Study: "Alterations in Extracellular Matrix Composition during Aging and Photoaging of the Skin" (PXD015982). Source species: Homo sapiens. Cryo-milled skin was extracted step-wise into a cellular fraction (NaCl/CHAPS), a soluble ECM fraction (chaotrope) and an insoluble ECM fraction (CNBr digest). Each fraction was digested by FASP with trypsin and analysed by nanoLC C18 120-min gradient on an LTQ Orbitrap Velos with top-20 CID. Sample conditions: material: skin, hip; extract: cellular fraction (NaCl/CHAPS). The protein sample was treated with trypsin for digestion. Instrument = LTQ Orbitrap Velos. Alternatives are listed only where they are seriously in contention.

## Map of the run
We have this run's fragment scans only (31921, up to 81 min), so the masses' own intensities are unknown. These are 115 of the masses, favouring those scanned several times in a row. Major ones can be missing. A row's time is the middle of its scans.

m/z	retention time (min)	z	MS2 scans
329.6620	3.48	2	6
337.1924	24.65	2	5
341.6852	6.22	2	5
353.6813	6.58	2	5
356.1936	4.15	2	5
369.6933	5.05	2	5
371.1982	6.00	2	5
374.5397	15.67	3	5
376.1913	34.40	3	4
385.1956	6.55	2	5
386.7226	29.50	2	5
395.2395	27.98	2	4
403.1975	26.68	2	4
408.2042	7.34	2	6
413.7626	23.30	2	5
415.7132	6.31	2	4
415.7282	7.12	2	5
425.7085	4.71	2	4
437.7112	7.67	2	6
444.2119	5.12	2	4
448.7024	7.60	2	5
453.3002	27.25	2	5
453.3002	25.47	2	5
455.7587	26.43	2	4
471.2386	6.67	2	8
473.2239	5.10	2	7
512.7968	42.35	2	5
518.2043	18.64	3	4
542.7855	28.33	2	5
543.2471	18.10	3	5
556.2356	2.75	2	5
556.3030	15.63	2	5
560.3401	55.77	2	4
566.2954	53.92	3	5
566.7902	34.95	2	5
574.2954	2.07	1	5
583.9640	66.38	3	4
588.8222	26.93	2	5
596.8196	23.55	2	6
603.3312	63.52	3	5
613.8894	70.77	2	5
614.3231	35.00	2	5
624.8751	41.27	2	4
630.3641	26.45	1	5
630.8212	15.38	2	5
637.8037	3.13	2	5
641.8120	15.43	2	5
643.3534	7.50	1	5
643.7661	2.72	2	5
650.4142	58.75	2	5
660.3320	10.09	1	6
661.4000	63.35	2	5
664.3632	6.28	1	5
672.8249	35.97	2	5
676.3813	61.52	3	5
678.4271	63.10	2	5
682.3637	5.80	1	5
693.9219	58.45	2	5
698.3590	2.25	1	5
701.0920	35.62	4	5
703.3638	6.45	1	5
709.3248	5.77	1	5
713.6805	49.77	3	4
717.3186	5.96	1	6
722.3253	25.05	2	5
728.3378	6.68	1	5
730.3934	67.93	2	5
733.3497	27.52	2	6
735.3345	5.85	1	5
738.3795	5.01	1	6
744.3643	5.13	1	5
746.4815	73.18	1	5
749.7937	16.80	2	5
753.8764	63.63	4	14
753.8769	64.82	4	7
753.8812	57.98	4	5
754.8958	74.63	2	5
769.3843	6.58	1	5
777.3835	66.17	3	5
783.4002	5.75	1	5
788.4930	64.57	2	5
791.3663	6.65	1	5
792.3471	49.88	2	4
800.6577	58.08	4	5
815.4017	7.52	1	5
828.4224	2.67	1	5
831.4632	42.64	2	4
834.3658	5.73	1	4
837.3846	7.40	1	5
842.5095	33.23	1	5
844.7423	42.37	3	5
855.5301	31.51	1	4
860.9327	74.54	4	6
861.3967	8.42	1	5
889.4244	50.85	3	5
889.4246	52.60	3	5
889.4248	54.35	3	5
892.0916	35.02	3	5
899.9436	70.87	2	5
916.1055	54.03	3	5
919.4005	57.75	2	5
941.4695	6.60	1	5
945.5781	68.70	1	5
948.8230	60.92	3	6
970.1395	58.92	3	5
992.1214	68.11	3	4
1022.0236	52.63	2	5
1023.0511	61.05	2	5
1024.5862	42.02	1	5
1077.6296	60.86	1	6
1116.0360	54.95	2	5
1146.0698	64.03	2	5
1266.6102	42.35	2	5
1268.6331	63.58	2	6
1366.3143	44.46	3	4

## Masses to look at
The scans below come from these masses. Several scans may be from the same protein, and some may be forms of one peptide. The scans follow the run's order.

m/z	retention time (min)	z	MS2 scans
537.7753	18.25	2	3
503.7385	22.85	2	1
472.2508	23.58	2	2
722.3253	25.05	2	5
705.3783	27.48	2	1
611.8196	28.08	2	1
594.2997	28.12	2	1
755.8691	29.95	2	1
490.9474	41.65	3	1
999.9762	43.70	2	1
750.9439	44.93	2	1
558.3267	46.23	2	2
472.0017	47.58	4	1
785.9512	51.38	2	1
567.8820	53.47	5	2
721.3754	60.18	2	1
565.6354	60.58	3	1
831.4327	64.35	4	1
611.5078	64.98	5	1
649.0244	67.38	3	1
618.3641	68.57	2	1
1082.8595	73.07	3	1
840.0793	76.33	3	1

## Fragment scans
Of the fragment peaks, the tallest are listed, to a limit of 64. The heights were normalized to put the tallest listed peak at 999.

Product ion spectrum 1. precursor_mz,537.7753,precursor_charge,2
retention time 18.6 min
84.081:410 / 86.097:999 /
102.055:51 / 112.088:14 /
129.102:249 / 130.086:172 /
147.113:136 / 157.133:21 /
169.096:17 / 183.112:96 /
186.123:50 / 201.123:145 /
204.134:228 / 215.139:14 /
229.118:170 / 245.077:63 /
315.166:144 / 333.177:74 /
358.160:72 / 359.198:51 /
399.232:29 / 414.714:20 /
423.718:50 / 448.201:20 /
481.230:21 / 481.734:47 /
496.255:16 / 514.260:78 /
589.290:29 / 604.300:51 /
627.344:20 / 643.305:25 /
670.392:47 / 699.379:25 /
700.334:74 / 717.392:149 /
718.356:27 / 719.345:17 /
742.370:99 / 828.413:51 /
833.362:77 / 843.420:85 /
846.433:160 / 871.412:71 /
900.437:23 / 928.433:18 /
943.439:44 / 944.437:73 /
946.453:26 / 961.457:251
Explained peaks:
m/z 147.113: y1
m/z 204.134: y2
m/z 333.177: y3
m/z 448.201: y4
m/z 604.300: y5
m/z 717.392: y6
m/z 359.198: y6²⁺
m/z 846.433: y7
m/z 423.718: y7²⁺
m/z 961.457: y8
m/z 481.230: y8²⁺
m/z 229.118: b2
m/z 358.160: b3
m/z 627.344: b5
m/z 742.370: b6
m/z 871.412: b7
m/z 928.433: b8
m/z 129.102: y1-H2O
m/z 130.086: y1-NH3
m/z 186.123: y2-H2O
m/z 315.166: y3-H2O
m/z 699.379: y6-H2O
m/z 828.413: y7-H2O
m/z 414.714: y7-H2O²⁺
m/z 943.439: y8-H2O
m/z 944.437: y8-NH3
m/z 201.123: a2
m/z 843.420: a7
m/z 900.437: a8
m/z 245.077: internal DE
m/z 399.232: internal ELR
m/z 514.260: internal DELR
m/z 84.081: imm. K-NH3
m/z 86.097: imm. L/I
m/z 102.055: imm. E
m/z 112.088: imm. R-NH3
Interpretation: LDELRDEGK
Confidence: 99%
Next best: none
Protein: Albumin (ALB, P02768)

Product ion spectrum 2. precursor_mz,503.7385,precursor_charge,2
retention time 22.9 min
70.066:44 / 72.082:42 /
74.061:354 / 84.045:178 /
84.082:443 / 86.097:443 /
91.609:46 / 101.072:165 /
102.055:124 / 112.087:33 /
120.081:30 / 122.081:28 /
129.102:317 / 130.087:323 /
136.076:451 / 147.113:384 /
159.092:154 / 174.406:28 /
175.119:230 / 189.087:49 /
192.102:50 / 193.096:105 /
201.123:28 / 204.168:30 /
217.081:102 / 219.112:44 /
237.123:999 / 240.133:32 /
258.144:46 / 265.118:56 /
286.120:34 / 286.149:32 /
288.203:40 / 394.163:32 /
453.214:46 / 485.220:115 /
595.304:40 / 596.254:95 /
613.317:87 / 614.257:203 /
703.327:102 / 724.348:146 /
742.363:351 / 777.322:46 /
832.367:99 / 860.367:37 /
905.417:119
Explained peaks:
m/z 147.113: y1
m/z 613.317: y5
m/z 742.363: y6
m/z 905.417: y7
m/z 453.214: y7²⁺
m/z 265.118: b2
m/z 394.163: b3
m/z 596.254: b5
m/z 860.367: b7
m/z 129.102: y1-H2O
m/z 130.087: y1-NH3
m/z 595.304: y5-H2O
m/z 724.348: y6-H2O
m/z 74.061: a1
m/z 237.123: a2
m/z 832.367: a7
m/z 84.045: imm. E-H2O
m/z 84.082: imm. K-NH3
m/z 86.097: imm. L/I
m/z 102.055: imm. E
m/z 136.076: imm. Y
Interpretation: TYETTLEK and a sodium ion in place of a proton (+21.982 Da), position not fixed by the fragments
Confidence: 90%
Next best: none
Protein: Albumin (ALB, P02768)

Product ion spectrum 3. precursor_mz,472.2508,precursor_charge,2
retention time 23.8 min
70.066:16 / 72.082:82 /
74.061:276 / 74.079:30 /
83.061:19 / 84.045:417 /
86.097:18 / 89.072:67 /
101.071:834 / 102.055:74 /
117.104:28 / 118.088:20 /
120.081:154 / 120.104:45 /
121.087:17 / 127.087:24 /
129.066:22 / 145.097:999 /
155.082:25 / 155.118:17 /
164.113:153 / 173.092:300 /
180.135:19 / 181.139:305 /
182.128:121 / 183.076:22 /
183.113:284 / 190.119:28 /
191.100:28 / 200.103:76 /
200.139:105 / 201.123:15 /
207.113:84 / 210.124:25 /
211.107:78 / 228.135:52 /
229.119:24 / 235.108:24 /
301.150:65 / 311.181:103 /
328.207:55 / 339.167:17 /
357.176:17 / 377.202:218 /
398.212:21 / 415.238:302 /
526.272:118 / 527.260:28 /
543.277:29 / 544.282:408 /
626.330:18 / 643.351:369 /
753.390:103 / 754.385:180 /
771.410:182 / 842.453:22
Explained peaks:
m/z 181.139: y1
m/z 415.238: y3
m/z 544.282: y4
m/z 771.410: y6
m/z 842.453: y7
m/z 173.092: b2
m/z 164.113: y1-NH3
m/z 398.212: y3-NH3
m/z 526.272: y4-H2O
m/z 527.260: y4-NH3
m/z 754.385: y6-NH3
m/z 377.202: y6-H2O²⁺
m/z 155.082: b2-H2O
m/z 74.061: a1
m/z 145.097: a2
m/z 200.139: internal LN-CO
m/z 207.113: internal FS-CO
m/z 228.135: internal LN
m/z 235.108: internal FS
m/z 339.167: internal LNE-H2O
m/z 357.176: internal LNE
m/z 84.045: imm. E-H2O
m/z 86.097: imm. L/I
m/z 102.055: imm. E
m/z 120.081: imm. F
Interpretation: TALNEFSR[+6.0201]
Confidence: 65%
Next best: TALENFSR[+6.0201] (10%); none of these (25%)
These differ by one swap of neighbours.

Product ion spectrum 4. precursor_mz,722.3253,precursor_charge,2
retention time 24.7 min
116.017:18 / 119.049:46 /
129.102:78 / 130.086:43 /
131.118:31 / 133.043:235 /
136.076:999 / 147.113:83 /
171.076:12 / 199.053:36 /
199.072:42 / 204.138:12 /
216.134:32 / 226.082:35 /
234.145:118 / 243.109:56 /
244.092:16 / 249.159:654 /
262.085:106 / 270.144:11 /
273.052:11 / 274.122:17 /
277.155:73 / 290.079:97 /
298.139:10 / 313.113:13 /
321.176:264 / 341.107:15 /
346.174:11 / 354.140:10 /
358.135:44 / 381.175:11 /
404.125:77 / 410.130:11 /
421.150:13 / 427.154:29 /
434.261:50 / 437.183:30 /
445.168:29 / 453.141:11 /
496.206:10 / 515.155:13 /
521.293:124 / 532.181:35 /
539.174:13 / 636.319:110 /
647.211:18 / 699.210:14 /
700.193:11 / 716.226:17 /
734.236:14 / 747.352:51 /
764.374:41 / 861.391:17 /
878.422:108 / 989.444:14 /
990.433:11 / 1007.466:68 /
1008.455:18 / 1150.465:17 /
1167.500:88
Explained peaks:
m/z 147.113: y1
m/z 234.145: y2
m/z 321.176: y3
m/z 434.261: y4
m/z 521.293: y5
m/z 636.319: y6
m/z 764.374: y7
m/z 878.422: y8
m/z 1007.466: y9
m/z 1167.500: y10
m/z 277.155: b2
m/z 437.183: b3
m/z 129.102: y1-H2O
m/z 130.086: y1-NH3
m/z 216.134: y2-H2O
m/z 747.352: y7-NH3
m/z 861.391: y8-NH3
m/z 989.444: y9-H2O
m/z 990.433: y9-NH3
m/z 1150.465: y10-NH3
m/z 249.159: a2
m/z 226.082: internal EN-H2O
m/z 243.109: internal NQ
m/z 244.092: internal EN
m/z 262.085: internal C[+57.0215]E-CO
m/z 274.122: internal IC[+57.0215]
m/z 290.079: internal C[+57.0215]E
m/z 358.135: internal NQD
m/z 404.125: internal C[+57.0215]EN
m/z 445.168: internal NQDS
m/z 532.181: internal C[+57.0215]ENQ
m/z 133.043: imm. C(cam)
m/z 136.076: imm. Y
Interpretation: YIC[+57.0215]ENQDSISSK
Confidence: 99%
Next best: none
Protein: Albumin (ALB, P02768)

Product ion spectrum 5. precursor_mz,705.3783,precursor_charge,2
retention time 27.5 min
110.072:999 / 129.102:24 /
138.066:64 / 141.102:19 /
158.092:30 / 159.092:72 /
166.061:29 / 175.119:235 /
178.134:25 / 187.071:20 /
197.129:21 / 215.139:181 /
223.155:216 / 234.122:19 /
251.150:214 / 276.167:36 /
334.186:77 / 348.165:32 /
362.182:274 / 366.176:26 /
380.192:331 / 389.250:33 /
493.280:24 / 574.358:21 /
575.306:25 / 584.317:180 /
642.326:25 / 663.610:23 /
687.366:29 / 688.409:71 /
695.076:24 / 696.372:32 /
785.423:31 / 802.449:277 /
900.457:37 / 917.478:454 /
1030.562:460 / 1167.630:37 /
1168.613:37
Explained peaks:
m/z 175.119: y1
m/z 276.167: y2
m/z 389.250: y3
m/z 688.409: y5
m/z 802.449: y6
m/z 917.478: y7
m/z 1030.562: y8
m/z 1167.630: y9
m/z 584.317: y9²⁺
m/z 380.192: b3
m/z 493.280: b4
m/z 158.092: y1-NH3
m/z 785.423: y6-NH3
m/z 900.457: y7-NH3
m/z 575.306: y9-H2O²⁺
m/z 362.182: b3-H2O
m/z 215.139: a2
m/z 696.372: precursor-H2O²⁺
m/z 223.155: internal LH-CO
m/z 251.150: internal LH
m/z 366.176: internal HLD
m/z 110.072: imm. H
Interpretation: ELHLDNNK[+57.0215]LTR
Confidence: 75%
Next best: none of these (25%)
Protein: Decorin (DCN, P07585), if the peptide is right

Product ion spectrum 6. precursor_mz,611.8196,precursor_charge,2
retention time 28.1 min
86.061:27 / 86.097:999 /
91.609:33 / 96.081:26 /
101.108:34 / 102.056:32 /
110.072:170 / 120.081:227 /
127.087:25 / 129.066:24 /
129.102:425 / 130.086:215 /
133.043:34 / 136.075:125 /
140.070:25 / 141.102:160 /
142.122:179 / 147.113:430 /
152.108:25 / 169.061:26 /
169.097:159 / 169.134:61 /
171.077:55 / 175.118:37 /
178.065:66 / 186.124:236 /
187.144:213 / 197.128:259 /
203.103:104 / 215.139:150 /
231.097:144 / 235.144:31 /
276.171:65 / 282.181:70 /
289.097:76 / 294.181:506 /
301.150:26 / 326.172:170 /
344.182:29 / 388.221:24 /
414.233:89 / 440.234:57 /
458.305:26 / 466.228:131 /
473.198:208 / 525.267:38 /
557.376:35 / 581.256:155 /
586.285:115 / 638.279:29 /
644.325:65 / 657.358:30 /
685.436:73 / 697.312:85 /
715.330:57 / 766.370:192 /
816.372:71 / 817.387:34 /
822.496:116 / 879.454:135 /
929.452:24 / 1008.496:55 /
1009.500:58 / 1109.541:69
Explained peaks:
m/z 147.113: y1
m/z 294.181: y2
m/z 466.228: y4
m/z 581.256: y5
m/z 766.370: y6
m/z 879.454: y7
m/z 440.234: y7²⁺
m/z 1008.496: y8
m/z 1109.541: y9
m/z 215.139: b2
m/z 344.182: b3
m/z 929.452: b8
m/z 129.102: y1-H2O
m/z 130.086: y1-NH3
m/z 276.171: y2-H2O
m/z 197.128: b2-H2O
m/z 326.172: b3-H2O
m/z 187.144: a2
m/z 203.103: internal TE-CO
m/z 231.097: internal TE
m/z 301.150: internal K[+57.0215]D
m/z 414.233: internal IK[+57.0215]D
m/z 473.198: internal K[+57.0215]DGD
m/z 86.097: imm. L/I
m/z 101.108: imm. K
m/z 102.056: imm. E
m/z 120.081: imm. F
m/z 1009.500: y8 iso1
Interpretation: ITEIK[+57.0215]DGDFK
Confidence: 75%
Next best: none of these (25%)
Protein: Decorin (DCN, P07585), if the peptide is right

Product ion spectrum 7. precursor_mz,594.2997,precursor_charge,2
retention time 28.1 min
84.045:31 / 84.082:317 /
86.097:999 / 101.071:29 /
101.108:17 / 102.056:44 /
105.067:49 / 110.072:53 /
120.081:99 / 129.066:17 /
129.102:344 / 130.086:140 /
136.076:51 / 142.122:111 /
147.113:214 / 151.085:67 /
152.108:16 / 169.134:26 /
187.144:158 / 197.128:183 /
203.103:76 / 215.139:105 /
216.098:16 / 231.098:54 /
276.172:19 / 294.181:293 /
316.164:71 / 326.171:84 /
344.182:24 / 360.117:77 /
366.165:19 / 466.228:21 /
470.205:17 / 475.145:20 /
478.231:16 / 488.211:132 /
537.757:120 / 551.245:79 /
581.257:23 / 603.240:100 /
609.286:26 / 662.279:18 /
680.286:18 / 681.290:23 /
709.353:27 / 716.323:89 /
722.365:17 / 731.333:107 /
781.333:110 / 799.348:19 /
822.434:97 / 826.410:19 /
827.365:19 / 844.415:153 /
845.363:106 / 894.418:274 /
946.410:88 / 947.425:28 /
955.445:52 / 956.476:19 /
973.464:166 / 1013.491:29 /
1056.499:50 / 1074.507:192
Explained peaks:
m/z 147.113: y1
m/z 294.181: y2
m/z 466.228: y4
m/z 603.240: y5
m/z 731.333: y6
m/z 844.415: y7
m/z 973.464: y8
m/z 1074.507: y9
m/z 537.757: y9²⁺
m/z 215.139: b2
m/z 344.182: b3
m/z 722.365: b6
m/z 894.418: b8
m/z 129.102: y1-H2O
m/z 130.086: y1-NH3
m/z 276.172: y2-H2O
m/z 826.410: y7-H2O
m/z 955.445: y8-H2O
m/z 478.231: y8-H2O²⁺
m/z 1056.499: y9-H2O
m/z 197.128: b2-H2O
m/z 326.171: b3-H2O
m/z 187.144: a2
m/z 203.103: internal TE-CO
m/z 231.098: internal TE
m/z 84.045: imm. E-H2O
m/z 84.082: imm. K-NH3
m/z 86.097: imm. L/I
m/z 101.108: imm. K
m/z 102.056: imm. E
m/z 120.081: imm. F
Interpretation: ITEIKDGDFK plus a sodium ion in place of a proton (+21.982 Da), site not determined
Confidence: 90%
Next best: none
Protein: Decorin (DCN, P07585)

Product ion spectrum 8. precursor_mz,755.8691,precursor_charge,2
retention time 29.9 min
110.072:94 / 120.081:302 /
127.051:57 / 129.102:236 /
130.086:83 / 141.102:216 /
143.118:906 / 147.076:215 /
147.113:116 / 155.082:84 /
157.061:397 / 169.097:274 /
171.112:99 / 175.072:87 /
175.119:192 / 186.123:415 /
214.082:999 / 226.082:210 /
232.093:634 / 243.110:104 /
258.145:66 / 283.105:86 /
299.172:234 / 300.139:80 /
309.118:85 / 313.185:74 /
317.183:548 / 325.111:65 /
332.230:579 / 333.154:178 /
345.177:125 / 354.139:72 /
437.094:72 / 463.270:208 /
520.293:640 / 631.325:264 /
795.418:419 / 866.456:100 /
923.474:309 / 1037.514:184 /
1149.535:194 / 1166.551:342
Explained peaks:
m/z 147.113: y1
m/z 332.230: y2
m/z 463.270: y3
m/z 520.293: y4
m/z 795.418: y6
m/z 866.456: y7
m/z 923.474: y8
m/z 1037.514: y9
m/z 175.072: b2
m/z 232.093: b3
m/z 345.177: b4
m/z 129.102: y1-H2O
m/z 130.086: y1-NH3
m/z 631.325: y5-NH3
m/z 1149.535: y10-NH3
m/z 157.061: b2-H2O
m/z 214.082: b3-H2O
m/z 147.076: a2
m/z 317.183: a4
m/z 143.118: internal GI-CO
m/z 171.112: internal GI
m/z 243.110: internal NGA
m/z 258.145: internal SGI
m/z 333.154: internal FQG
m/z 120.081: imm. F
Interpretation: SSGIENGAFQGMK[+57.0215]K
Confidence: 75%
Next best: none of these (25%)
Protein: Decorin (DCN, P07585), if the peptide is right

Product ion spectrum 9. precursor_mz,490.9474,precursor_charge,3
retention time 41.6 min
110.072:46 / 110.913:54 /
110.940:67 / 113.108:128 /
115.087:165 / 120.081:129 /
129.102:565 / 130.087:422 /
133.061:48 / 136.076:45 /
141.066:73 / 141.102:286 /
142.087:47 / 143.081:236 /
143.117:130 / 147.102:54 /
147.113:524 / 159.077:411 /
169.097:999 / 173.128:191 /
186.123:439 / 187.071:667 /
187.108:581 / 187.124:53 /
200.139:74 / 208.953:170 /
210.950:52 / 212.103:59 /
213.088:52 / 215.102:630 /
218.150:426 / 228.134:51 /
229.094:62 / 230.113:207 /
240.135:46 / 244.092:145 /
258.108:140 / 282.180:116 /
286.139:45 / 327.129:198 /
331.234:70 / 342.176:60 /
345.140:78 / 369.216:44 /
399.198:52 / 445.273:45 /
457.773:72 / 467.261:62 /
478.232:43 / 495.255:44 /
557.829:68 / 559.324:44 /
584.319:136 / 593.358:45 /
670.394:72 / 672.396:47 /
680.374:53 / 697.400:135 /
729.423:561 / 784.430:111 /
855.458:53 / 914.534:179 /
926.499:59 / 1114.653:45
Explained peaks:
m/z 147.113: y1
m/z 218.150: y2
m/z 331.234: y3
m/z 445.273: y4
m/z 559.324: y5
m/z 672.396: y6
m/z 729.423: y7
m/z 914.534: y8
m/z 457.773: y8²⁺
m/z 1114.653: y10
m/z 557.829: y10²⁺
m/z 593.358: y11²⁺
m/z 215.102: b2
m/z 286.139: b3
m/z 129.102: y1-H2O
m/z 130.087: y1-NH3
m/z 200.139: y2-H2O
m/z 187.108: a2
m/z 212.103: internal AAS-H2O
m/z 230.113: internal AAS
m/z 258.108: internal DAA
m/z 342.176: internal LNN
m/z 345.140: internal DAAS
m/z 399.198: internal GLNN
Interpretation: VDAASLK[+57.0215]GLNNLAK
Confidence: 90%
Next best: none
Protein: Decorin (DCN, P07585)

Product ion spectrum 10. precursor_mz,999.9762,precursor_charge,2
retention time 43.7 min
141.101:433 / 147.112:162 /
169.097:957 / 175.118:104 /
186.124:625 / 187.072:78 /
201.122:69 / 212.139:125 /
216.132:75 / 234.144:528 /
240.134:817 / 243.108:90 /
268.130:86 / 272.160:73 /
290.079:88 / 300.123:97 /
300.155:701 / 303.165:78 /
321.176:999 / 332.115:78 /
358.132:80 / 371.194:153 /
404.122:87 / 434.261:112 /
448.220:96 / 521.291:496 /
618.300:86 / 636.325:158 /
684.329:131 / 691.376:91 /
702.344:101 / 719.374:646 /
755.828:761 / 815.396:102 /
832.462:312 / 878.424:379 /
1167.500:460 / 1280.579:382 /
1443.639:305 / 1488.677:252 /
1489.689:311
Compared with scan 4, the neutral mass is about 555.30 Da heavier. Recurring here: that scan's y1, y2, y3, y4, y5, y6, y8 and y10. Moved by the same mass: scan 4's b2 to 832.462 (b7 here).
Explained peaks:
m/z 147.112: y1
m/z 234.144: y2
m/z 321.176: y3
m/z 434.261: y4
m/z 521.291: y5
m/z 636.325: y6
m/z 878.424: y8
m/z 1167.500: y10
m/z 1280.579: y11
m/z 1443.639: y12
m/z 187.072: b2
m/z 300.155: b3
m/z 371.194: b4
m/z 719.374: b6
m/z 832.462: b7
m/z 618.300: b10²⁺
m/z 216.132: y2-H2O
m/z 303.165: y3-H2O
m/z 702.344: b6-NH3
m/z 272.160: a3
m/z 691.376: a6
m/z 201.122: internal SI
m/z 243.108: internal NQ
m/z 290.079: internal C[+57.0215]E
m/z 404.122: internal C[+57.0215]EN
Interpretation: ADLAK[+57.0215]YIC[+57.0215]ENQDSISSK
Confidence: 90%
Next best: none
Protein: Albumin (ALB, P02768)

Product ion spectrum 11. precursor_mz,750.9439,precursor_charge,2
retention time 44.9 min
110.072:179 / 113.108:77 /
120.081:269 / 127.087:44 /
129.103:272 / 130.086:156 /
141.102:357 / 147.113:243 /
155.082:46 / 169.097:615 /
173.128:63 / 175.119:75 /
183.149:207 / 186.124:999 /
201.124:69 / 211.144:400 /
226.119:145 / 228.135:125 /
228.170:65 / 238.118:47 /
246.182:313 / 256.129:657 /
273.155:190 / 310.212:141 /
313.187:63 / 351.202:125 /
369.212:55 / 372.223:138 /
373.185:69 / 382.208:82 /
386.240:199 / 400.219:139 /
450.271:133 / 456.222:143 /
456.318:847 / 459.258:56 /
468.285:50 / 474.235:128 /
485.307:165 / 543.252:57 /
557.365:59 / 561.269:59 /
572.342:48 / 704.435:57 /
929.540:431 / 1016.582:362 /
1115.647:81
Explained peaks:
m/z 147.113: y1
m/z 246.182: y2
m/z 456.318: y4
m/z 557.365: y5
m/z 704.435: y6
m/z 929.540: y9
m/z 1016.582: y10
m/z 1115.647: y11
m/z 201.124: b2
m/z 386.240: b3
m/z 485.307: b4
m/z 572.342: b5
m/z 129.103: y1-H2O
m/z 130.086: y1-NH3
m/z 228.170: y2-H2O
m/z 369.212: b3-NH3
m/z 468.285: b4-NH3
m/z 173.128: a2
m/z 226.119: internal PGA
m/z 310.212: internal PLV
m/z 372.223: internal SK[+57.0215]V
m/z 373.185: internal PGAF
m/z 459.258: internal SK[+57.0215]VS
m/z 474.235: internal PGAFT
m/z 120.081: imm. F
Interpretation: ISK[+57.0215]VSPGAFTPLVK
Confidence: 90%
Next best: none
Protein: Decorin (DCN, P07585)

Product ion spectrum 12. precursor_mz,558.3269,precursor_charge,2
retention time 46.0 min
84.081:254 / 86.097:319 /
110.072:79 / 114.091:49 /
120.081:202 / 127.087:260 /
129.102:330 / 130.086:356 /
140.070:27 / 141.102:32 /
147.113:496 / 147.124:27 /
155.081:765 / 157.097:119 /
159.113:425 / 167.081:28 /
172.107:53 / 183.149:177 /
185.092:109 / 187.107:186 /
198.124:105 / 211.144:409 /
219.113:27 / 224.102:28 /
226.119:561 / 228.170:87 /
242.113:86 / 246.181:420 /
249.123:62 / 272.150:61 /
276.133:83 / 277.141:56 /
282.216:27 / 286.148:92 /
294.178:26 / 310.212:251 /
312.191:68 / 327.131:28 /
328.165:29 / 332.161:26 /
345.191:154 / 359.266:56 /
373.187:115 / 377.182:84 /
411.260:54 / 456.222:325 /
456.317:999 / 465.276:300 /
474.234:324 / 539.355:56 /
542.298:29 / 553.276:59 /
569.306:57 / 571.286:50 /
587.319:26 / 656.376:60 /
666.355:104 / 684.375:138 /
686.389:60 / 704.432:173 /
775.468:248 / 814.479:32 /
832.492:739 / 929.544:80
Compared with scan 11, this peptide measures about 385.23 Da lighter. Shared peaks include scan 11's y1, y2, y4, y6 and y9. Shifted by that mass: that scan's b5 to 187.107 (b2 here).
Explained peaks:
m/z 147.113: y1
m/z 246.181: y2
m/z 359.266: y3
m/z 456.317: y4
m/z 704.432: y6
m/z 775.468: y7
m/z 832.492: y8
m/z 929.544: y9
m/z 465.276: y9²⁺
m/z 187.107: b2
m/z 129.102: y1-H2O
m/z 130.086: y1-NH3
m/z 228.170: y2-H2O
m/z 539.355: y5-H2O
m/z 814.479: y8-H2O
m/z 159.113: a2
m/z 127.087: internal PG-CO
m/z 155.081: internal PG
m/z 157.097: internal SP-CO
m/z 167.081: internal SP-H2O
m/z 183.149: internal PL-CO
m/z 185.092: internal SP
m/z 211.144: internal PL
m/z 219.113: internal AF
m/z 224.102: internal SPG-H2O
m/z 226.119: internal PGA
m/z 242.113: internal SPG
m/z 249.123: internal FT
m/z 276.133: internal GAF
m/z 310.212: internal PLV
m/z 312.191: internal TPL
m/z 373.187: internal PGAF
m/z 377.182: internal GAFT
m/z 411.260: internal TPLV
m/z 474.234: internal PGAFT
m/z 571.286: internal PGAFTP
m/z 84.081: imm. K-NH3
m/z 86.097: imm. L/I
m/z 120.081: imm. F
Interpretation: VSPGAFTPLVK
Confidence: 99%
Next best: none
Protein: Decorin (DCN, P07585)

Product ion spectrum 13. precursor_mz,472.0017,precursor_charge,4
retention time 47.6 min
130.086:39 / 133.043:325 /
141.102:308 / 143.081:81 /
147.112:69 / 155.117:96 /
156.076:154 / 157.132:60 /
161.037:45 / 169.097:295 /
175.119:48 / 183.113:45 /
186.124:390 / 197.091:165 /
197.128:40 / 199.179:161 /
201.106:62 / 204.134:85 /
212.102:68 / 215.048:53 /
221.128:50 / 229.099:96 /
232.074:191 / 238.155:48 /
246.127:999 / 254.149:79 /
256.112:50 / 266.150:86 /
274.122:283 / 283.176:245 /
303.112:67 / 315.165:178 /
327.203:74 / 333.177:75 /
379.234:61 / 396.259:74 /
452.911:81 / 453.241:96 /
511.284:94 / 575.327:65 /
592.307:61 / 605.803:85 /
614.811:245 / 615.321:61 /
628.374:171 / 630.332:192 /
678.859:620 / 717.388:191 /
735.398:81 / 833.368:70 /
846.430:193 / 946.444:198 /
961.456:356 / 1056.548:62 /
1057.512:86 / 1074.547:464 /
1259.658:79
Relative to scan 1, the neutral mass is about 810.44 Da heavier. The peaks in common include scan 1's y1, y2, y3, y6, y7 and y8.
Explained peaks:
m/z 147.112: y1
m/z 204.134: y2
m/z 333.177: y3
m/z 717.388: y6
m/z 846.430: y7
m/z 961.456: y8
m/z 1074.547: y9
m/z 1259.658: y10
m/z 630.332: y10²⁺
m/z 678.859: y11²⁺
m/z 452.911: y11³⁺
m/z 735.398: y12²⁺
m/z 143.081: b2
m/z 303.112: b3
m/z 130.086: y1-NH3
m/z 186.124: y2-H2O
m/z 315.165: y3-H2O
m/z 1057.512: y9-NH3
m/z 396.259: internal LPK[+57.0215]
m/z 511.284: internal PK[+57.0215]LD
m/z 133.043: imm. C(cam)
m/z 453.241: y11³⁺ iso1
Interpretation: AAC[+57.0215]LLPK[+57.0215]LDELRDEGK
Confidence: 90%
Next best: none
Protein: Albumin (ALB, P02768)

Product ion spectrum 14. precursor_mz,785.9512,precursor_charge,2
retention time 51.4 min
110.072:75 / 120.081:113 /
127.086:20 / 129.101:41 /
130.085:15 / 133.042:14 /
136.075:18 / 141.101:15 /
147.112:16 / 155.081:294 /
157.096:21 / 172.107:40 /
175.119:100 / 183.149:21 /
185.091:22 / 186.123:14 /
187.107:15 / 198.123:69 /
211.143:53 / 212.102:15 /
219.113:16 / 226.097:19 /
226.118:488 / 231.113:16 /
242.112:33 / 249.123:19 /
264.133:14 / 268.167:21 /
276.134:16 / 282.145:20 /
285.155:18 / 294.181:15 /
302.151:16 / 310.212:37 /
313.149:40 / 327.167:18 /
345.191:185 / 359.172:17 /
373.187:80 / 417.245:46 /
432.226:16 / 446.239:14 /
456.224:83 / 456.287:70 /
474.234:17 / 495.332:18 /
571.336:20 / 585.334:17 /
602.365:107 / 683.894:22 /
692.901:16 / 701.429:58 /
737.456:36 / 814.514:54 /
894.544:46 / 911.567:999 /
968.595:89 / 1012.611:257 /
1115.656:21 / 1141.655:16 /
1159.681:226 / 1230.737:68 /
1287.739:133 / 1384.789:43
Compared with scan 12, this peptide measures about 455.25 Da heavier. The peaks in common include that scan's b2. Moved by the same mass: that scan's y1 to 602.365 (y4 here), y2 to 701.429 (y5 here), y3 to 814.514 (y6 here), y4 to 911.567 (y7 here), y6 to 1159.681 (y9 here).
Explained peaks:
m/z 175.119: y1
m/z 417.245: y3
m/z 602.365: y4
m/z 701.429: y5
m/z 814.514: y6
m/z 911.567: y7
m/z 456.287: y7²⁺
m/z 1012.611: y8
m/z 1159.681: y9
m/z 1287.739: y11
m/z 1384.789: y12
m/z 692.901: y12²⁺
m/z 187.107: b2
m/z 585.334: y4-NH3
m/z 894.544: y7-NH3
m/z 571.336: y9-H2O²⁺
m/z 683.894: y12-H2O²⁺
m/z 127.086: internal PG-CO
m/z 155.081: internal PG
m/z 157.096: internal SP-CO
m/z 183.149: internal PL-CO
m/z 185.091: internal SP
m/z 211.143: internal PL
m/z 219.113: internal AF
m/z 226.118: internal PGA
m/z 231.113: internal FT-H2O
m/z 242.112: internal SPG
m/z 249.123: internal FT
m/z 276.134: internal GAF
m/z 310.212: internal PLV
m/z 313.149: internal SPGA
m/z 373.187: internal PGAF
m/z 474.234: internal PGAFT
m/z 495.332: internal PLVK[+57.0215]
m/z 737.456: internal PLVK[+57.0215]LE
m/z 120.081: imm. F
Interpretation: VSPGAFTPLVK[+57.0215]LER
Confidence: 75%
Next best: none of these (25%)
Protein: Decorin (DCN, P07585), if the peptide is right

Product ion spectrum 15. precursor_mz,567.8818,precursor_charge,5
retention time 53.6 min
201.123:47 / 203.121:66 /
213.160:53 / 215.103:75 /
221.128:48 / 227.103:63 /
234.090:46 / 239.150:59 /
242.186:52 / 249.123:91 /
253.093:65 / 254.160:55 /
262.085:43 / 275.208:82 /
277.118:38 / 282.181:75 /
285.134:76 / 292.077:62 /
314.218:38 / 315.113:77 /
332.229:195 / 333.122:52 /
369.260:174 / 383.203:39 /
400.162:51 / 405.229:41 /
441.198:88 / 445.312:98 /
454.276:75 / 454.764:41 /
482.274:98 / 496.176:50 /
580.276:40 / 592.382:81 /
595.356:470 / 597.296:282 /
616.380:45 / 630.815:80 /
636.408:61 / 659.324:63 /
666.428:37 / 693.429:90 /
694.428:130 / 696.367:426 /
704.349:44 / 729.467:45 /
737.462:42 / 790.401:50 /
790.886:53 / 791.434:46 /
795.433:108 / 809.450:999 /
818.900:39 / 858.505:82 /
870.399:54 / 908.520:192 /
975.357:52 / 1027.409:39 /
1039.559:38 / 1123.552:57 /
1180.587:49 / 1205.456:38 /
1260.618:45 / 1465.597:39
Explained peaks: nothing assigned
Interpretation: unidentified

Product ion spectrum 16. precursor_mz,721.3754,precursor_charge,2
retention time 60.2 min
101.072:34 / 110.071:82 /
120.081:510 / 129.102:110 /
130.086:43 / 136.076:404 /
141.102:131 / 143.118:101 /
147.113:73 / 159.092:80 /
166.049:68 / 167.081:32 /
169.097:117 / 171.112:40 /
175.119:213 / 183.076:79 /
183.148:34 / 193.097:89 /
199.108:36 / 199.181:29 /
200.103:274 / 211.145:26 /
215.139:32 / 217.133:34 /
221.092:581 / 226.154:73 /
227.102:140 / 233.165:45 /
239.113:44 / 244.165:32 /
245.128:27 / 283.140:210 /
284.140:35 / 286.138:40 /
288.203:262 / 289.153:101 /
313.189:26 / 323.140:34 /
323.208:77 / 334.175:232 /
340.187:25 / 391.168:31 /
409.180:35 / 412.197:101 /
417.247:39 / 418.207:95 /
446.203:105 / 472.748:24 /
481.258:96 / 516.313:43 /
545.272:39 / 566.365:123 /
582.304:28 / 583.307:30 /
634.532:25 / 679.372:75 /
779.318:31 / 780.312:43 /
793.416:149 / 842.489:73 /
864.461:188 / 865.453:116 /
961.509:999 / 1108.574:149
Explained peaks:
m/z 175.119: y1
m/z 288.203: y2
m/z 417.247: y3
m/z 516.313: y4
m/z 679.372: y5
m/z 793.416: y6
m/z 864.461: y7
m/z 961.509: y8
m/z 481.258: y8²⁺
m/z 1108.574: y9
m/z 221.092: b2
m/z 334.175: b3
m/z 472.748: y8-NH3²⁺
m/z 193.097: a2
m/z 141.102: internal PA-CO
m/z 143.118: internal GL-CO
m/z 169.097: internal PA
m/z 171.112: internal GL
m/z 217.133: internal FP-CO
m/z 245.128: internal FP
m/z 283.140: internal PAN
m/z 446.203: internal PANY
m/z 545.272: internal PANYV
m/z 120.081: imm. F
m/z 136.076: imm. Y
Interpretation: YGLFPANYVELR
Confidence: 99%
Next best: none
Protein: Src substrate cortactin (CTTN, Q14247)

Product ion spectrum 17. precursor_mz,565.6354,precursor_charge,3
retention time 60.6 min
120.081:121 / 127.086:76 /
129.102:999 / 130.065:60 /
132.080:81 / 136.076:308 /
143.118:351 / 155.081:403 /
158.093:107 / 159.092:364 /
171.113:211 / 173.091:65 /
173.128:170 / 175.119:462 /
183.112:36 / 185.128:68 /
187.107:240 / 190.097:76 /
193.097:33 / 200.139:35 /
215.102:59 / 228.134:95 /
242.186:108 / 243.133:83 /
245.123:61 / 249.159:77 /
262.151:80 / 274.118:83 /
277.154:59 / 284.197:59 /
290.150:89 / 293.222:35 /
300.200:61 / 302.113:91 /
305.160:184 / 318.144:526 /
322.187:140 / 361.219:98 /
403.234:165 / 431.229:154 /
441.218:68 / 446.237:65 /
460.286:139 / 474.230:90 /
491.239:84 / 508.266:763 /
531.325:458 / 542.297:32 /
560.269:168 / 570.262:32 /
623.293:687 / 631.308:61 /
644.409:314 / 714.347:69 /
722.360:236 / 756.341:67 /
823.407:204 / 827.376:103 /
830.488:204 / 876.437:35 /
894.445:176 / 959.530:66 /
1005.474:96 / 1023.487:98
Explained peaks:
m/z 175.119: y1
m/z 322.187: y2
m/z 508.266: y3
m/z 623.293: y4
m/z 722.360: y5
m/z 823.407: y6
m/z 894.445: y7
m/z 1023.487: y8
m/z 242.186: b2
m/z 158.093: y1-NH3
m/z 305.160: y2-NH3
m/z 491.239: y3-NH3
m/z 876.437: y7-H2O
m/z 1005.474: y8-H2O
m/z 542.297: b5-NH3
m/z 127.086: internal PG-CO
m/z 155.081: internal PG
m/z 173.091: internal AT
m/z 187.107: internal VD-CO
m/z 215.102: internal VD
m/z 243.133: internal LE
m/z 249.159: internal YL-CO
m/z 274.118: internal DW-CO
m/z 277.154: internal YL
m/z 302.113: internal DW
m/z 318.144: internal PGY
m/z 431.229: internal PGYL
m/z 446.237: internal KPGY
m/z 560.269: internal PGYLE
m/z 631.308: internal PGYLEA
m/z 120.081: imm. F
m/z 136.076: imm. Y
m/z 159.092: imm. W
Interpretation: LKPGYLEATVDWFR
Confidence: 99%
Next best: none
Protein: Inorganic pyrophosphatase (PPA1, Q15181)

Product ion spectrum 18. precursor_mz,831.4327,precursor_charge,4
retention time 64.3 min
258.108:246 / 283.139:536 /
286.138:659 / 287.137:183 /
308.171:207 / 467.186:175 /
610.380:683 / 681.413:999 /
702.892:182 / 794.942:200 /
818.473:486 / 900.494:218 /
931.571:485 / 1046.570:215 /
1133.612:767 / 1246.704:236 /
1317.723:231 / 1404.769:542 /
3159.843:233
Explained peaks:
m/z 610.380: y4
m/z 681.413: y5
m/z 818.473: y6
m/z 931.571: y7
m/z 1046.570: y8
m/z 1133.612: y9
m/z 1246.704: y10
m/z 1317.723: y11
m/z 1404.769: y12
m/z 702.892: y12²⁺
m/z 794.942: y14²⁺
m/z 900.494: y16²⁺
m/z 286.138: b3
m/z 258.108: internal ADA
m/z 283.139: internal PNA
m/z 308.171: internal VAH
m/z 467.186: internal HVDD
Interpretation: VADALTNAVAHVDDMPNALSALSDLHAHK[+57.0215]LR
Confidence: 30%
Next best: VADALTNAVAHVDDMPNALSALSDLHAH[+57.0215]KLR (10%); none of these (60%)
These differ only in where the modification sits.
Protein: Hemoglobin subunit alpha (HBA1, P69905) (or a close relative), if the peptide is right

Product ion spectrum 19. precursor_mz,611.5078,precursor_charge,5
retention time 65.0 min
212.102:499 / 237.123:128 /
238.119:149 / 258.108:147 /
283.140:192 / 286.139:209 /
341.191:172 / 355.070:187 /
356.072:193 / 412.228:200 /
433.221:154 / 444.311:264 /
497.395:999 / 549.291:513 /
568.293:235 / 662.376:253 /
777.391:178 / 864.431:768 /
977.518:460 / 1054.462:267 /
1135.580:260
Explained peaks:
m/z 341.191: y2
m/z 412.228: y3
m/z 549.291: y4
m/z 662.376: y5
m/z 777.391: y6
m/z 864.431: y7
m/z 977.518: y8
m/z 1135.580: y10
m/z 568.293: y10²⁺
m/z 286.139: b3
m/z 212.102: internal PN
m/z 258.108: internal ADA
m/z 283.140: internal PNA
Interpretation: VADALTNAVAHVDDMPNALSALSDLHAH[+57.0215]K
Confidence: 25%
Next best: VADALTNAVAHVDDMPNALSALSDLHAHK[+57.0215] (10%); none of these (65%)
These differ only in where the modification sits.
Protein: Hemoglobin subunit alpha (HBA1, P69905) (or a close relative), if the peptide is right

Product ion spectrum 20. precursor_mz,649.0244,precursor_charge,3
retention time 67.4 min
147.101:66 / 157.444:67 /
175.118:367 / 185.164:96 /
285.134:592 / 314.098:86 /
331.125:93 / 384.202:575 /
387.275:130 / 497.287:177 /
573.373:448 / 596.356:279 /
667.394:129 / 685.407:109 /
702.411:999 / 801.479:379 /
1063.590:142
Explained peaks:
m/z 175.118: y1
m/z 387.275: y3
m/z 573.373: y5
m/z 702.411: y6
m/z 801.479: y7
m/z 1063.590: y9
m/z 285.134: b2
m/z 384.202: b3
m/z 497.287: b4
m/z 596.356: b5
m/z 667.394: b6
m/z 331.125: internal SQD
Interpretation: FHVLVASQDFVESVLVR
Confidence: 99%
Next best: none
Protein: Target of Myb1 membrane trafficking protein (TOM1, O60784)

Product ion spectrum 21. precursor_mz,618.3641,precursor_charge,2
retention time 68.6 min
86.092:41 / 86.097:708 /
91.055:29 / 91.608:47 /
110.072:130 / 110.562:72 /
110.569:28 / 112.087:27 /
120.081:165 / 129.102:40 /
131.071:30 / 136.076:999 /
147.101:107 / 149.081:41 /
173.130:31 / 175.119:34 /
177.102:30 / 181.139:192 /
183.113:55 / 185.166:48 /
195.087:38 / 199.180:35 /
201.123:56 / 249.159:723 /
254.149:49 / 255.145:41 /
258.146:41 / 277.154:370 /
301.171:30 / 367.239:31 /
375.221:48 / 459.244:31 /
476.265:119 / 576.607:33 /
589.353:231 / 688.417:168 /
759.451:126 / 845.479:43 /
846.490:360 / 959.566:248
Explained peaks:
m/z 181.139: y1
m/z 375.221: y3
m/z 476.265: y4
m/z 589.353: y5
m/z 688.417: y6
m/z 759.451: y7
m/z 846.490: y8
m/z 959.566: y9
m/z 277.154: b2
m/z 301.171: y2-NH3
m/z 459.244: y4-NH3
m/z 249.159: a2
m/z 173.130: internal LS-CO
m/z 183.113: internal LS-H2O
m/z 195.087: internal GH
m/z 201.123: internal LS
m/z 258.146: internal SAV
m/z 86.097: imm. L/I
m/z 110.072: imm. H
m/z 136.076: imm. Y
Interpretation: YLLSAVLTGHR[+6.0201]
Confidence: 99%
Next best: none
Protein: EMILIN-1 (EMILIN1, Q9Y6C2)

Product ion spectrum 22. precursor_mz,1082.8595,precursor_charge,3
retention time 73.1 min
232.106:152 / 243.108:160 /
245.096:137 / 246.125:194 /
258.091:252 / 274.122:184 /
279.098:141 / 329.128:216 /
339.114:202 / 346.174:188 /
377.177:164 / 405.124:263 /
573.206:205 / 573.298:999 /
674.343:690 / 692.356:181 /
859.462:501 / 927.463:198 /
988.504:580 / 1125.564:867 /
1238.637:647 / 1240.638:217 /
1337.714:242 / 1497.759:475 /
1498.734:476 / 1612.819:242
Explained peaks:
m/z 377.177: y3
m/z 573.298: y5
m/z 674.343: y6
m/z 859.462: y7
m/z 988.504: y8
m/z 1125.564: y9
m/z 1238.637: y10
m/z 1337.714: y11
m/z 1497.759: y12
m/z 245.096: b2
m/z 405.124: b3
m/z 243.108: internal NQ
m/z 246.125: internal LC[+57.0215]-CO
m/z 274.122: internal LC[+57.0215]
m/z 279.098: internal DY
Interpretation: MP[+15.9949]C[+57.0215]AEDYLSVVLNQLC[+57.0215]VLHEK[+57.0215]TPVSDR
Confidence: 25%
Next best: M[+15.9949]PC[+57.0215]AEDYLSVVLNQLC[+57.0215]VLHEK[+57.0215]TPVSDR (15%); none of these (60%)
These differ only in where the modification sits.
Protein: Albumin (ALB, P02768), if the peptide is right

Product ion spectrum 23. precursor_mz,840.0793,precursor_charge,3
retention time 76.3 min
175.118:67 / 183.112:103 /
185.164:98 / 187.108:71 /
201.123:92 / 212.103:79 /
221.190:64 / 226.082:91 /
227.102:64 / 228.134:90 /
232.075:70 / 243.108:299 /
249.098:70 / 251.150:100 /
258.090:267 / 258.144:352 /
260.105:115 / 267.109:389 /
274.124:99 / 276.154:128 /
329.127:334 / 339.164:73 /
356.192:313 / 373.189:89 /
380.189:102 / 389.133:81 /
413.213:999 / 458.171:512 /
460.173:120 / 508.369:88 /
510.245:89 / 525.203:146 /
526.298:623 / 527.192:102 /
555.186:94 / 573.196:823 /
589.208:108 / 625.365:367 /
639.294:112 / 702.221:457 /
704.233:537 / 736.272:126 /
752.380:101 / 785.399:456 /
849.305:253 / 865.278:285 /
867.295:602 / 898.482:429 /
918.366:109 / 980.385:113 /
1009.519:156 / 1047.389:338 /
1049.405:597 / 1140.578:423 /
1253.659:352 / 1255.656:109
Explained peaks:
m/z 276.154: y2
m/z 413.213: y3
m/z 526.298: y4
m/z 625.365: y5
m/z 785.399: y6
m/z 898.482: y7
m/z 1140.578: y9
m/z 1253.659: y10
m/z 389.133: b3
m/z 460.173: b4
m/z 589.208: b5
m/z 704.233: b6
m/z 867.295: b7
m/z 980.385: b8
m/z 258.144: y2-H2O
m/z 1009.519: y8-NH3
m/z 1049.405: b9-H2O
m/z 183.112: internal LS-H2O
m/z 187.108: internal SV
m/z 201.123: internal LS
m/z 228.134: internal LN
m/z 232.075: internal C[+57.0215]A
m/z 243.108: internal NQ
m/z 249.098: internal HE-H2O
m/z 251.150: internal LH
m/z 258.090: internal PC[+57.0215]
m/z 260.105: internal C[+57.0215]V
m/z 267.109: internal HE
m/z 274.124: internal LC[+57.0215]
m/z 329.127: internal PC[+57.0215]A
m/z 356.192: internal LNQ
m/z 373.189: internal LC[+57.0215]V
m/z 380.189: internal LHE
m/z 458.171: internal PC[+57.0215]AE
m/z 510.245: internal C[+57.0215]VLH
m/z 573.196: internal PC[+57.0215]AED
Interpretation: MPC[+57.0215]AEDYLSVVLNQLC[+57.0215]VLHEK
Confidence: 99%
Next best: none
Protein: Albumin (ALB, P02768)

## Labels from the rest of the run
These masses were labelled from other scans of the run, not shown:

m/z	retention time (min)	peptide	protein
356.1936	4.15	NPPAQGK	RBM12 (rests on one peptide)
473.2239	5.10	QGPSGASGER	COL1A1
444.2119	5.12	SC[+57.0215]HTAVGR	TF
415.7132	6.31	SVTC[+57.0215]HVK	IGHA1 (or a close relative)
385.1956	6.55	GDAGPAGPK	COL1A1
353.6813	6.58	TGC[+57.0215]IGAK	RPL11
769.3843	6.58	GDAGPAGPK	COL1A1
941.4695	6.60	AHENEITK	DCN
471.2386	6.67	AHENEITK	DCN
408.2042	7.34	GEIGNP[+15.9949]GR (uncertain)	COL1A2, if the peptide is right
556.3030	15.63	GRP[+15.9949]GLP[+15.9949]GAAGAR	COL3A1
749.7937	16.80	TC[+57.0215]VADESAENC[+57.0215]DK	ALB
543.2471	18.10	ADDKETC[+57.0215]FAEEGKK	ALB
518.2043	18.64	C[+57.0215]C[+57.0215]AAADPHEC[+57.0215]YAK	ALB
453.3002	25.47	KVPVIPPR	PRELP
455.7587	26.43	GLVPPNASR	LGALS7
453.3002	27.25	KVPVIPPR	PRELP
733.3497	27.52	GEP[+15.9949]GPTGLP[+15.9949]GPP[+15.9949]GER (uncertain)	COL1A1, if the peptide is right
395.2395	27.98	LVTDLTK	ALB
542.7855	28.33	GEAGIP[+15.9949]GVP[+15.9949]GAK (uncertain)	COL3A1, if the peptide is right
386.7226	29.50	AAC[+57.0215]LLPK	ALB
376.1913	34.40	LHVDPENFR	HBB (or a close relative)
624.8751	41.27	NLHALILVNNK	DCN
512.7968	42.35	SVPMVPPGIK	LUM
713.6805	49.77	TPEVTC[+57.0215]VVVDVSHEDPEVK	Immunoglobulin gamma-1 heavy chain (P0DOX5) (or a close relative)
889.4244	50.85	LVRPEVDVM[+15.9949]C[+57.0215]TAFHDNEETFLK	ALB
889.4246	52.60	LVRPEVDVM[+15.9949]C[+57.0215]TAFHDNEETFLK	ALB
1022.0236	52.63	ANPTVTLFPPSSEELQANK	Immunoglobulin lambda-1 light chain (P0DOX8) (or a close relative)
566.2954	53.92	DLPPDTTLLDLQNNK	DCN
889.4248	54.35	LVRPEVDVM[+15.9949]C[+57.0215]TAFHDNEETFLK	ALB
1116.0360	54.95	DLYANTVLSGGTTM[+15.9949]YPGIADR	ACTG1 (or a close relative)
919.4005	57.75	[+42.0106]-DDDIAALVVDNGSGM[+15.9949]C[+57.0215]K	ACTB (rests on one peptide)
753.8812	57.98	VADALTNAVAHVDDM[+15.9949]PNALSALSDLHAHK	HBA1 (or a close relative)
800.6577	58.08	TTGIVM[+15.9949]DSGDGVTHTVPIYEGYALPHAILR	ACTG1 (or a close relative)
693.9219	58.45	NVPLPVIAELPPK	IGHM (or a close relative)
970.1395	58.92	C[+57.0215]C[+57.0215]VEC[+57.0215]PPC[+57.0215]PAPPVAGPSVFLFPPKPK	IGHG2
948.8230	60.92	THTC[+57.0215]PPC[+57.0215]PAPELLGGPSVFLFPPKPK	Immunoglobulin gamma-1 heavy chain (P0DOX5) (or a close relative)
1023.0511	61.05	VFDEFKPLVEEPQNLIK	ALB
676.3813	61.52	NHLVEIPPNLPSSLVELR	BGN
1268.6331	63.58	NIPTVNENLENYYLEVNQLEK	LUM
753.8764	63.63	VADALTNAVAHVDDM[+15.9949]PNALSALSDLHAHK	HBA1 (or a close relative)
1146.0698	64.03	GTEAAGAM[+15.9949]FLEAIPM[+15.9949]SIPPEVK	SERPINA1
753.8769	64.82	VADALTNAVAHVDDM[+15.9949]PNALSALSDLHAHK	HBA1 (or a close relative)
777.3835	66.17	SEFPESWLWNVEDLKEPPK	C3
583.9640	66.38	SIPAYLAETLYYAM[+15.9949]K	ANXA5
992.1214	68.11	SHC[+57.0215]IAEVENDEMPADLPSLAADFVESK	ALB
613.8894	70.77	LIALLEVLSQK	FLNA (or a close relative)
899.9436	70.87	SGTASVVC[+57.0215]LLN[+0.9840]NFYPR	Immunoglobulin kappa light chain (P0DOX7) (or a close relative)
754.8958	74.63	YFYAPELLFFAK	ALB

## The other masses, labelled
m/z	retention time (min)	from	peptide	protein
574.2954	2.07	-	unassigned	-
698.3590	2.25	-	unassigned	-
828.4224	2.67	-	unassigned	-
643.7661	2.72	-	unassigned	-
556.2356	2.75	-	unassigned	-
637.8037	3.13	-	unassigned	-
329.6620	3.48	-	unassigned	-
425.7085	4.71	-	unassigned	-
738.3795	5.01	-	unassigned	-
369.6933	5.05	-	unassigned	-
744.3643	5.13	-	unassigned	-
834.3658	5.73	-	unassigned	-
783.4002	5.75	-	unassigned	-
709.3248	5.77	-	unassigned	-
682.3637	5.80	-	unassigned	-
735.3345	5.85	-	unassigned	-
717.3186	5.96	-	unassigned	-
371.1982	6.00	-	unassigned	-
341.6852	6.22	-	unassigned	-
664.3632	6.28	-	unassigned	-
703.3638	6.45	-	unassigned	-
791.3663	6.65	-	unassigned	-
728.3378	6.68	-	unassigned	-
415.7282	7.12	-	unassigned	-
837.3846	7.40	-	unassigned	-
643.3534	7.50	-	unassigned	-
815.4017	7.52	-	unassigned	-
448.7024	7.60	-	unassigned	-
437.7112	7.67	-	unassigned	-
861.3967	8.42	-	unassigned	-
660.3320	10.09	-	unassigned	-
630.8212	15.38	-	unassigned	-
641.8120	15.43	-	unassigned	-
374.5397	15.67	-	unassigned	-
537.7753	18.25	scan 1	LDELRDEGK	ALB
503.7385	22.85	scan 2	TYETTLEK with a sodium ion in place of a proton (+21.982 Da) (unlocalised)	ALB
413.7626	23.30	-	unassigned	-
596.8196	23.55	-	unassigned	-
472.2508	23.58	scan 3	TALNEFSR[+6.0201] (uncertain)	-
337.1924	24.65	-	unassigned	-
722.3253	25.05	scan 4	YIC[+57.0215]ENQDSISSK	ALB
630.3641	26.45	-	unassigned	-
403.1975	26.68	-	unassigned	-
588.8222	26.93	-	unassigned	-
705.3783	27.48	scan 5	ELHLDNNK[+57.0215]LTR (uncertain)	DCN, if the peptide is right
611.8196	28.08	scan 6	ITEIK[+57.0215]DGDFK (uncertain)	DCN, if the peptide is right
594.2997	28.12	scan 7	ITEIKDGDFK with a sodium ion in place of a proton (+21.982 Da); the site is not settled	DCN
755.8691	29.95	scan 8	SSGIENGAFQGMK[+57.0215]K (uncertain)	DCN, if the peptide is right
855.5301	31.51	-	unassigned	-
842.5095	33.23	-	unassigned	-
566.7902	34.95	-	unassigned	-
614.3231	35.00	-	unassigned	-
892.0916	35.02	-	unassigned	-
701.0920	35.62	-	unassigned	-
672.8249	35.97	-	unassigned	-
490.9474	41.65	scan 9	VDAASLK[+57.0215]GLNNLAK	DCN
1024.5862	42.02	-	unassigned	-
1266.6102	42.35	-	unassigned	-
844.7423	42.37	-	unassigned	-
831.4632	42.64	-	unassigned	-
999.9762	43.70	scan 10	ADLAK[+57.0215]YIC[+57.0215]ENQDSISSK	ALB
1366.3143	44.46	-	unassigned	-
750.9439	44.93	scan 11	ISK[+57.0215]VSPGAFTPLVK	DCN
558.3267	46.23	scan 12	VSPGAFTPLVK	DCN
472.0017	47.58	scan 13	AAC[+57.0215]LLPK[+57.0215]LDELRDEGK	ALB
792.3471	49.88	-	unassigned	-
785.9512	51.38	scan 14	VSPGAFTPLVK[+57.0215]LER (uncertain)	DCN, if the peptide is right
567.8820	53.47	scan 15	unassigned	-
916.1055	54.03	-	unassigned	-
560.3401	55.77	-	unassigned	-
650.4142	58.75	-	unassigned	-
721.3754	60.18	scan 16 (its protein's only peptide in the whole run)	YGLFPANYVELR	CTTN (rests on one peptide)
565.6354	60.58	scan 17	LKPGYLEATVDWFR	PPA1
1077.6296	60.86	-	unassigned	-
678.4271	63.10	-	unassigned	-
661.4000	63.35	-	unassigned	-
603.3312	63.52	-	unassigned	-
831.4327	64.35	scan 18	VADALTNAVAHVDDMPNALSALSDLHAHK[+57.0215]LR (only a guess)	HBA1 (or a close relative), if the peptide is right
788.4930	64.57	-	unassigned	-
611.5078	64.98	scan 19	VADALTNAVAHVDDMPNALSALSDLHAH[+57.0215]K (only a guess)	HBA1 (or a close relative), if the peptide is right
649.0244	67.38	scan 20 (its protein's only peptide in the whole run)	FHVLVASQDFVESVLVR	TOM1 (rests on one peptide)
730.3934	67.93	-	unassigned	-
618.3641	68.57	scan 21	YLLSAVLTGHR[+6.0201]	EMILIN1
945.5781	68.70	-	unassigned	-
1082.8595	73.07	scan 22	MP[+15.9949]C[+57.0215]AEDYLSVVLNQLC[+57.0215]VLHEK[+57.0215]TPVSDR (only a guess)	ALB, if the peptide is right
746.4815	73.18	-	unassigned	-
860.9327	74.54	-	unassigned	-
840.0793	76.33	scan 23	MPC[+57.0215]AEDYLSVVLNQLC[+57.0215]VLHEK	ALB

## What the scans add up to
- Scans 1, 2, 4, 10, 13 and 23: 6 peptides of Albumin (ALB, P02768). These scans cover residues 199-214, 282-298, 376-383 and 470-490 of its 609 residues. Scan 22 may belong here too.
- Scans 7, 9, 11 and 12: 4 peptides of Decorin (DCN, P07585). These scans cover residues 93-102, 117-130 and 236-249 of its 359 residues. Scans 5, 6, 8 and 14 may belong here too.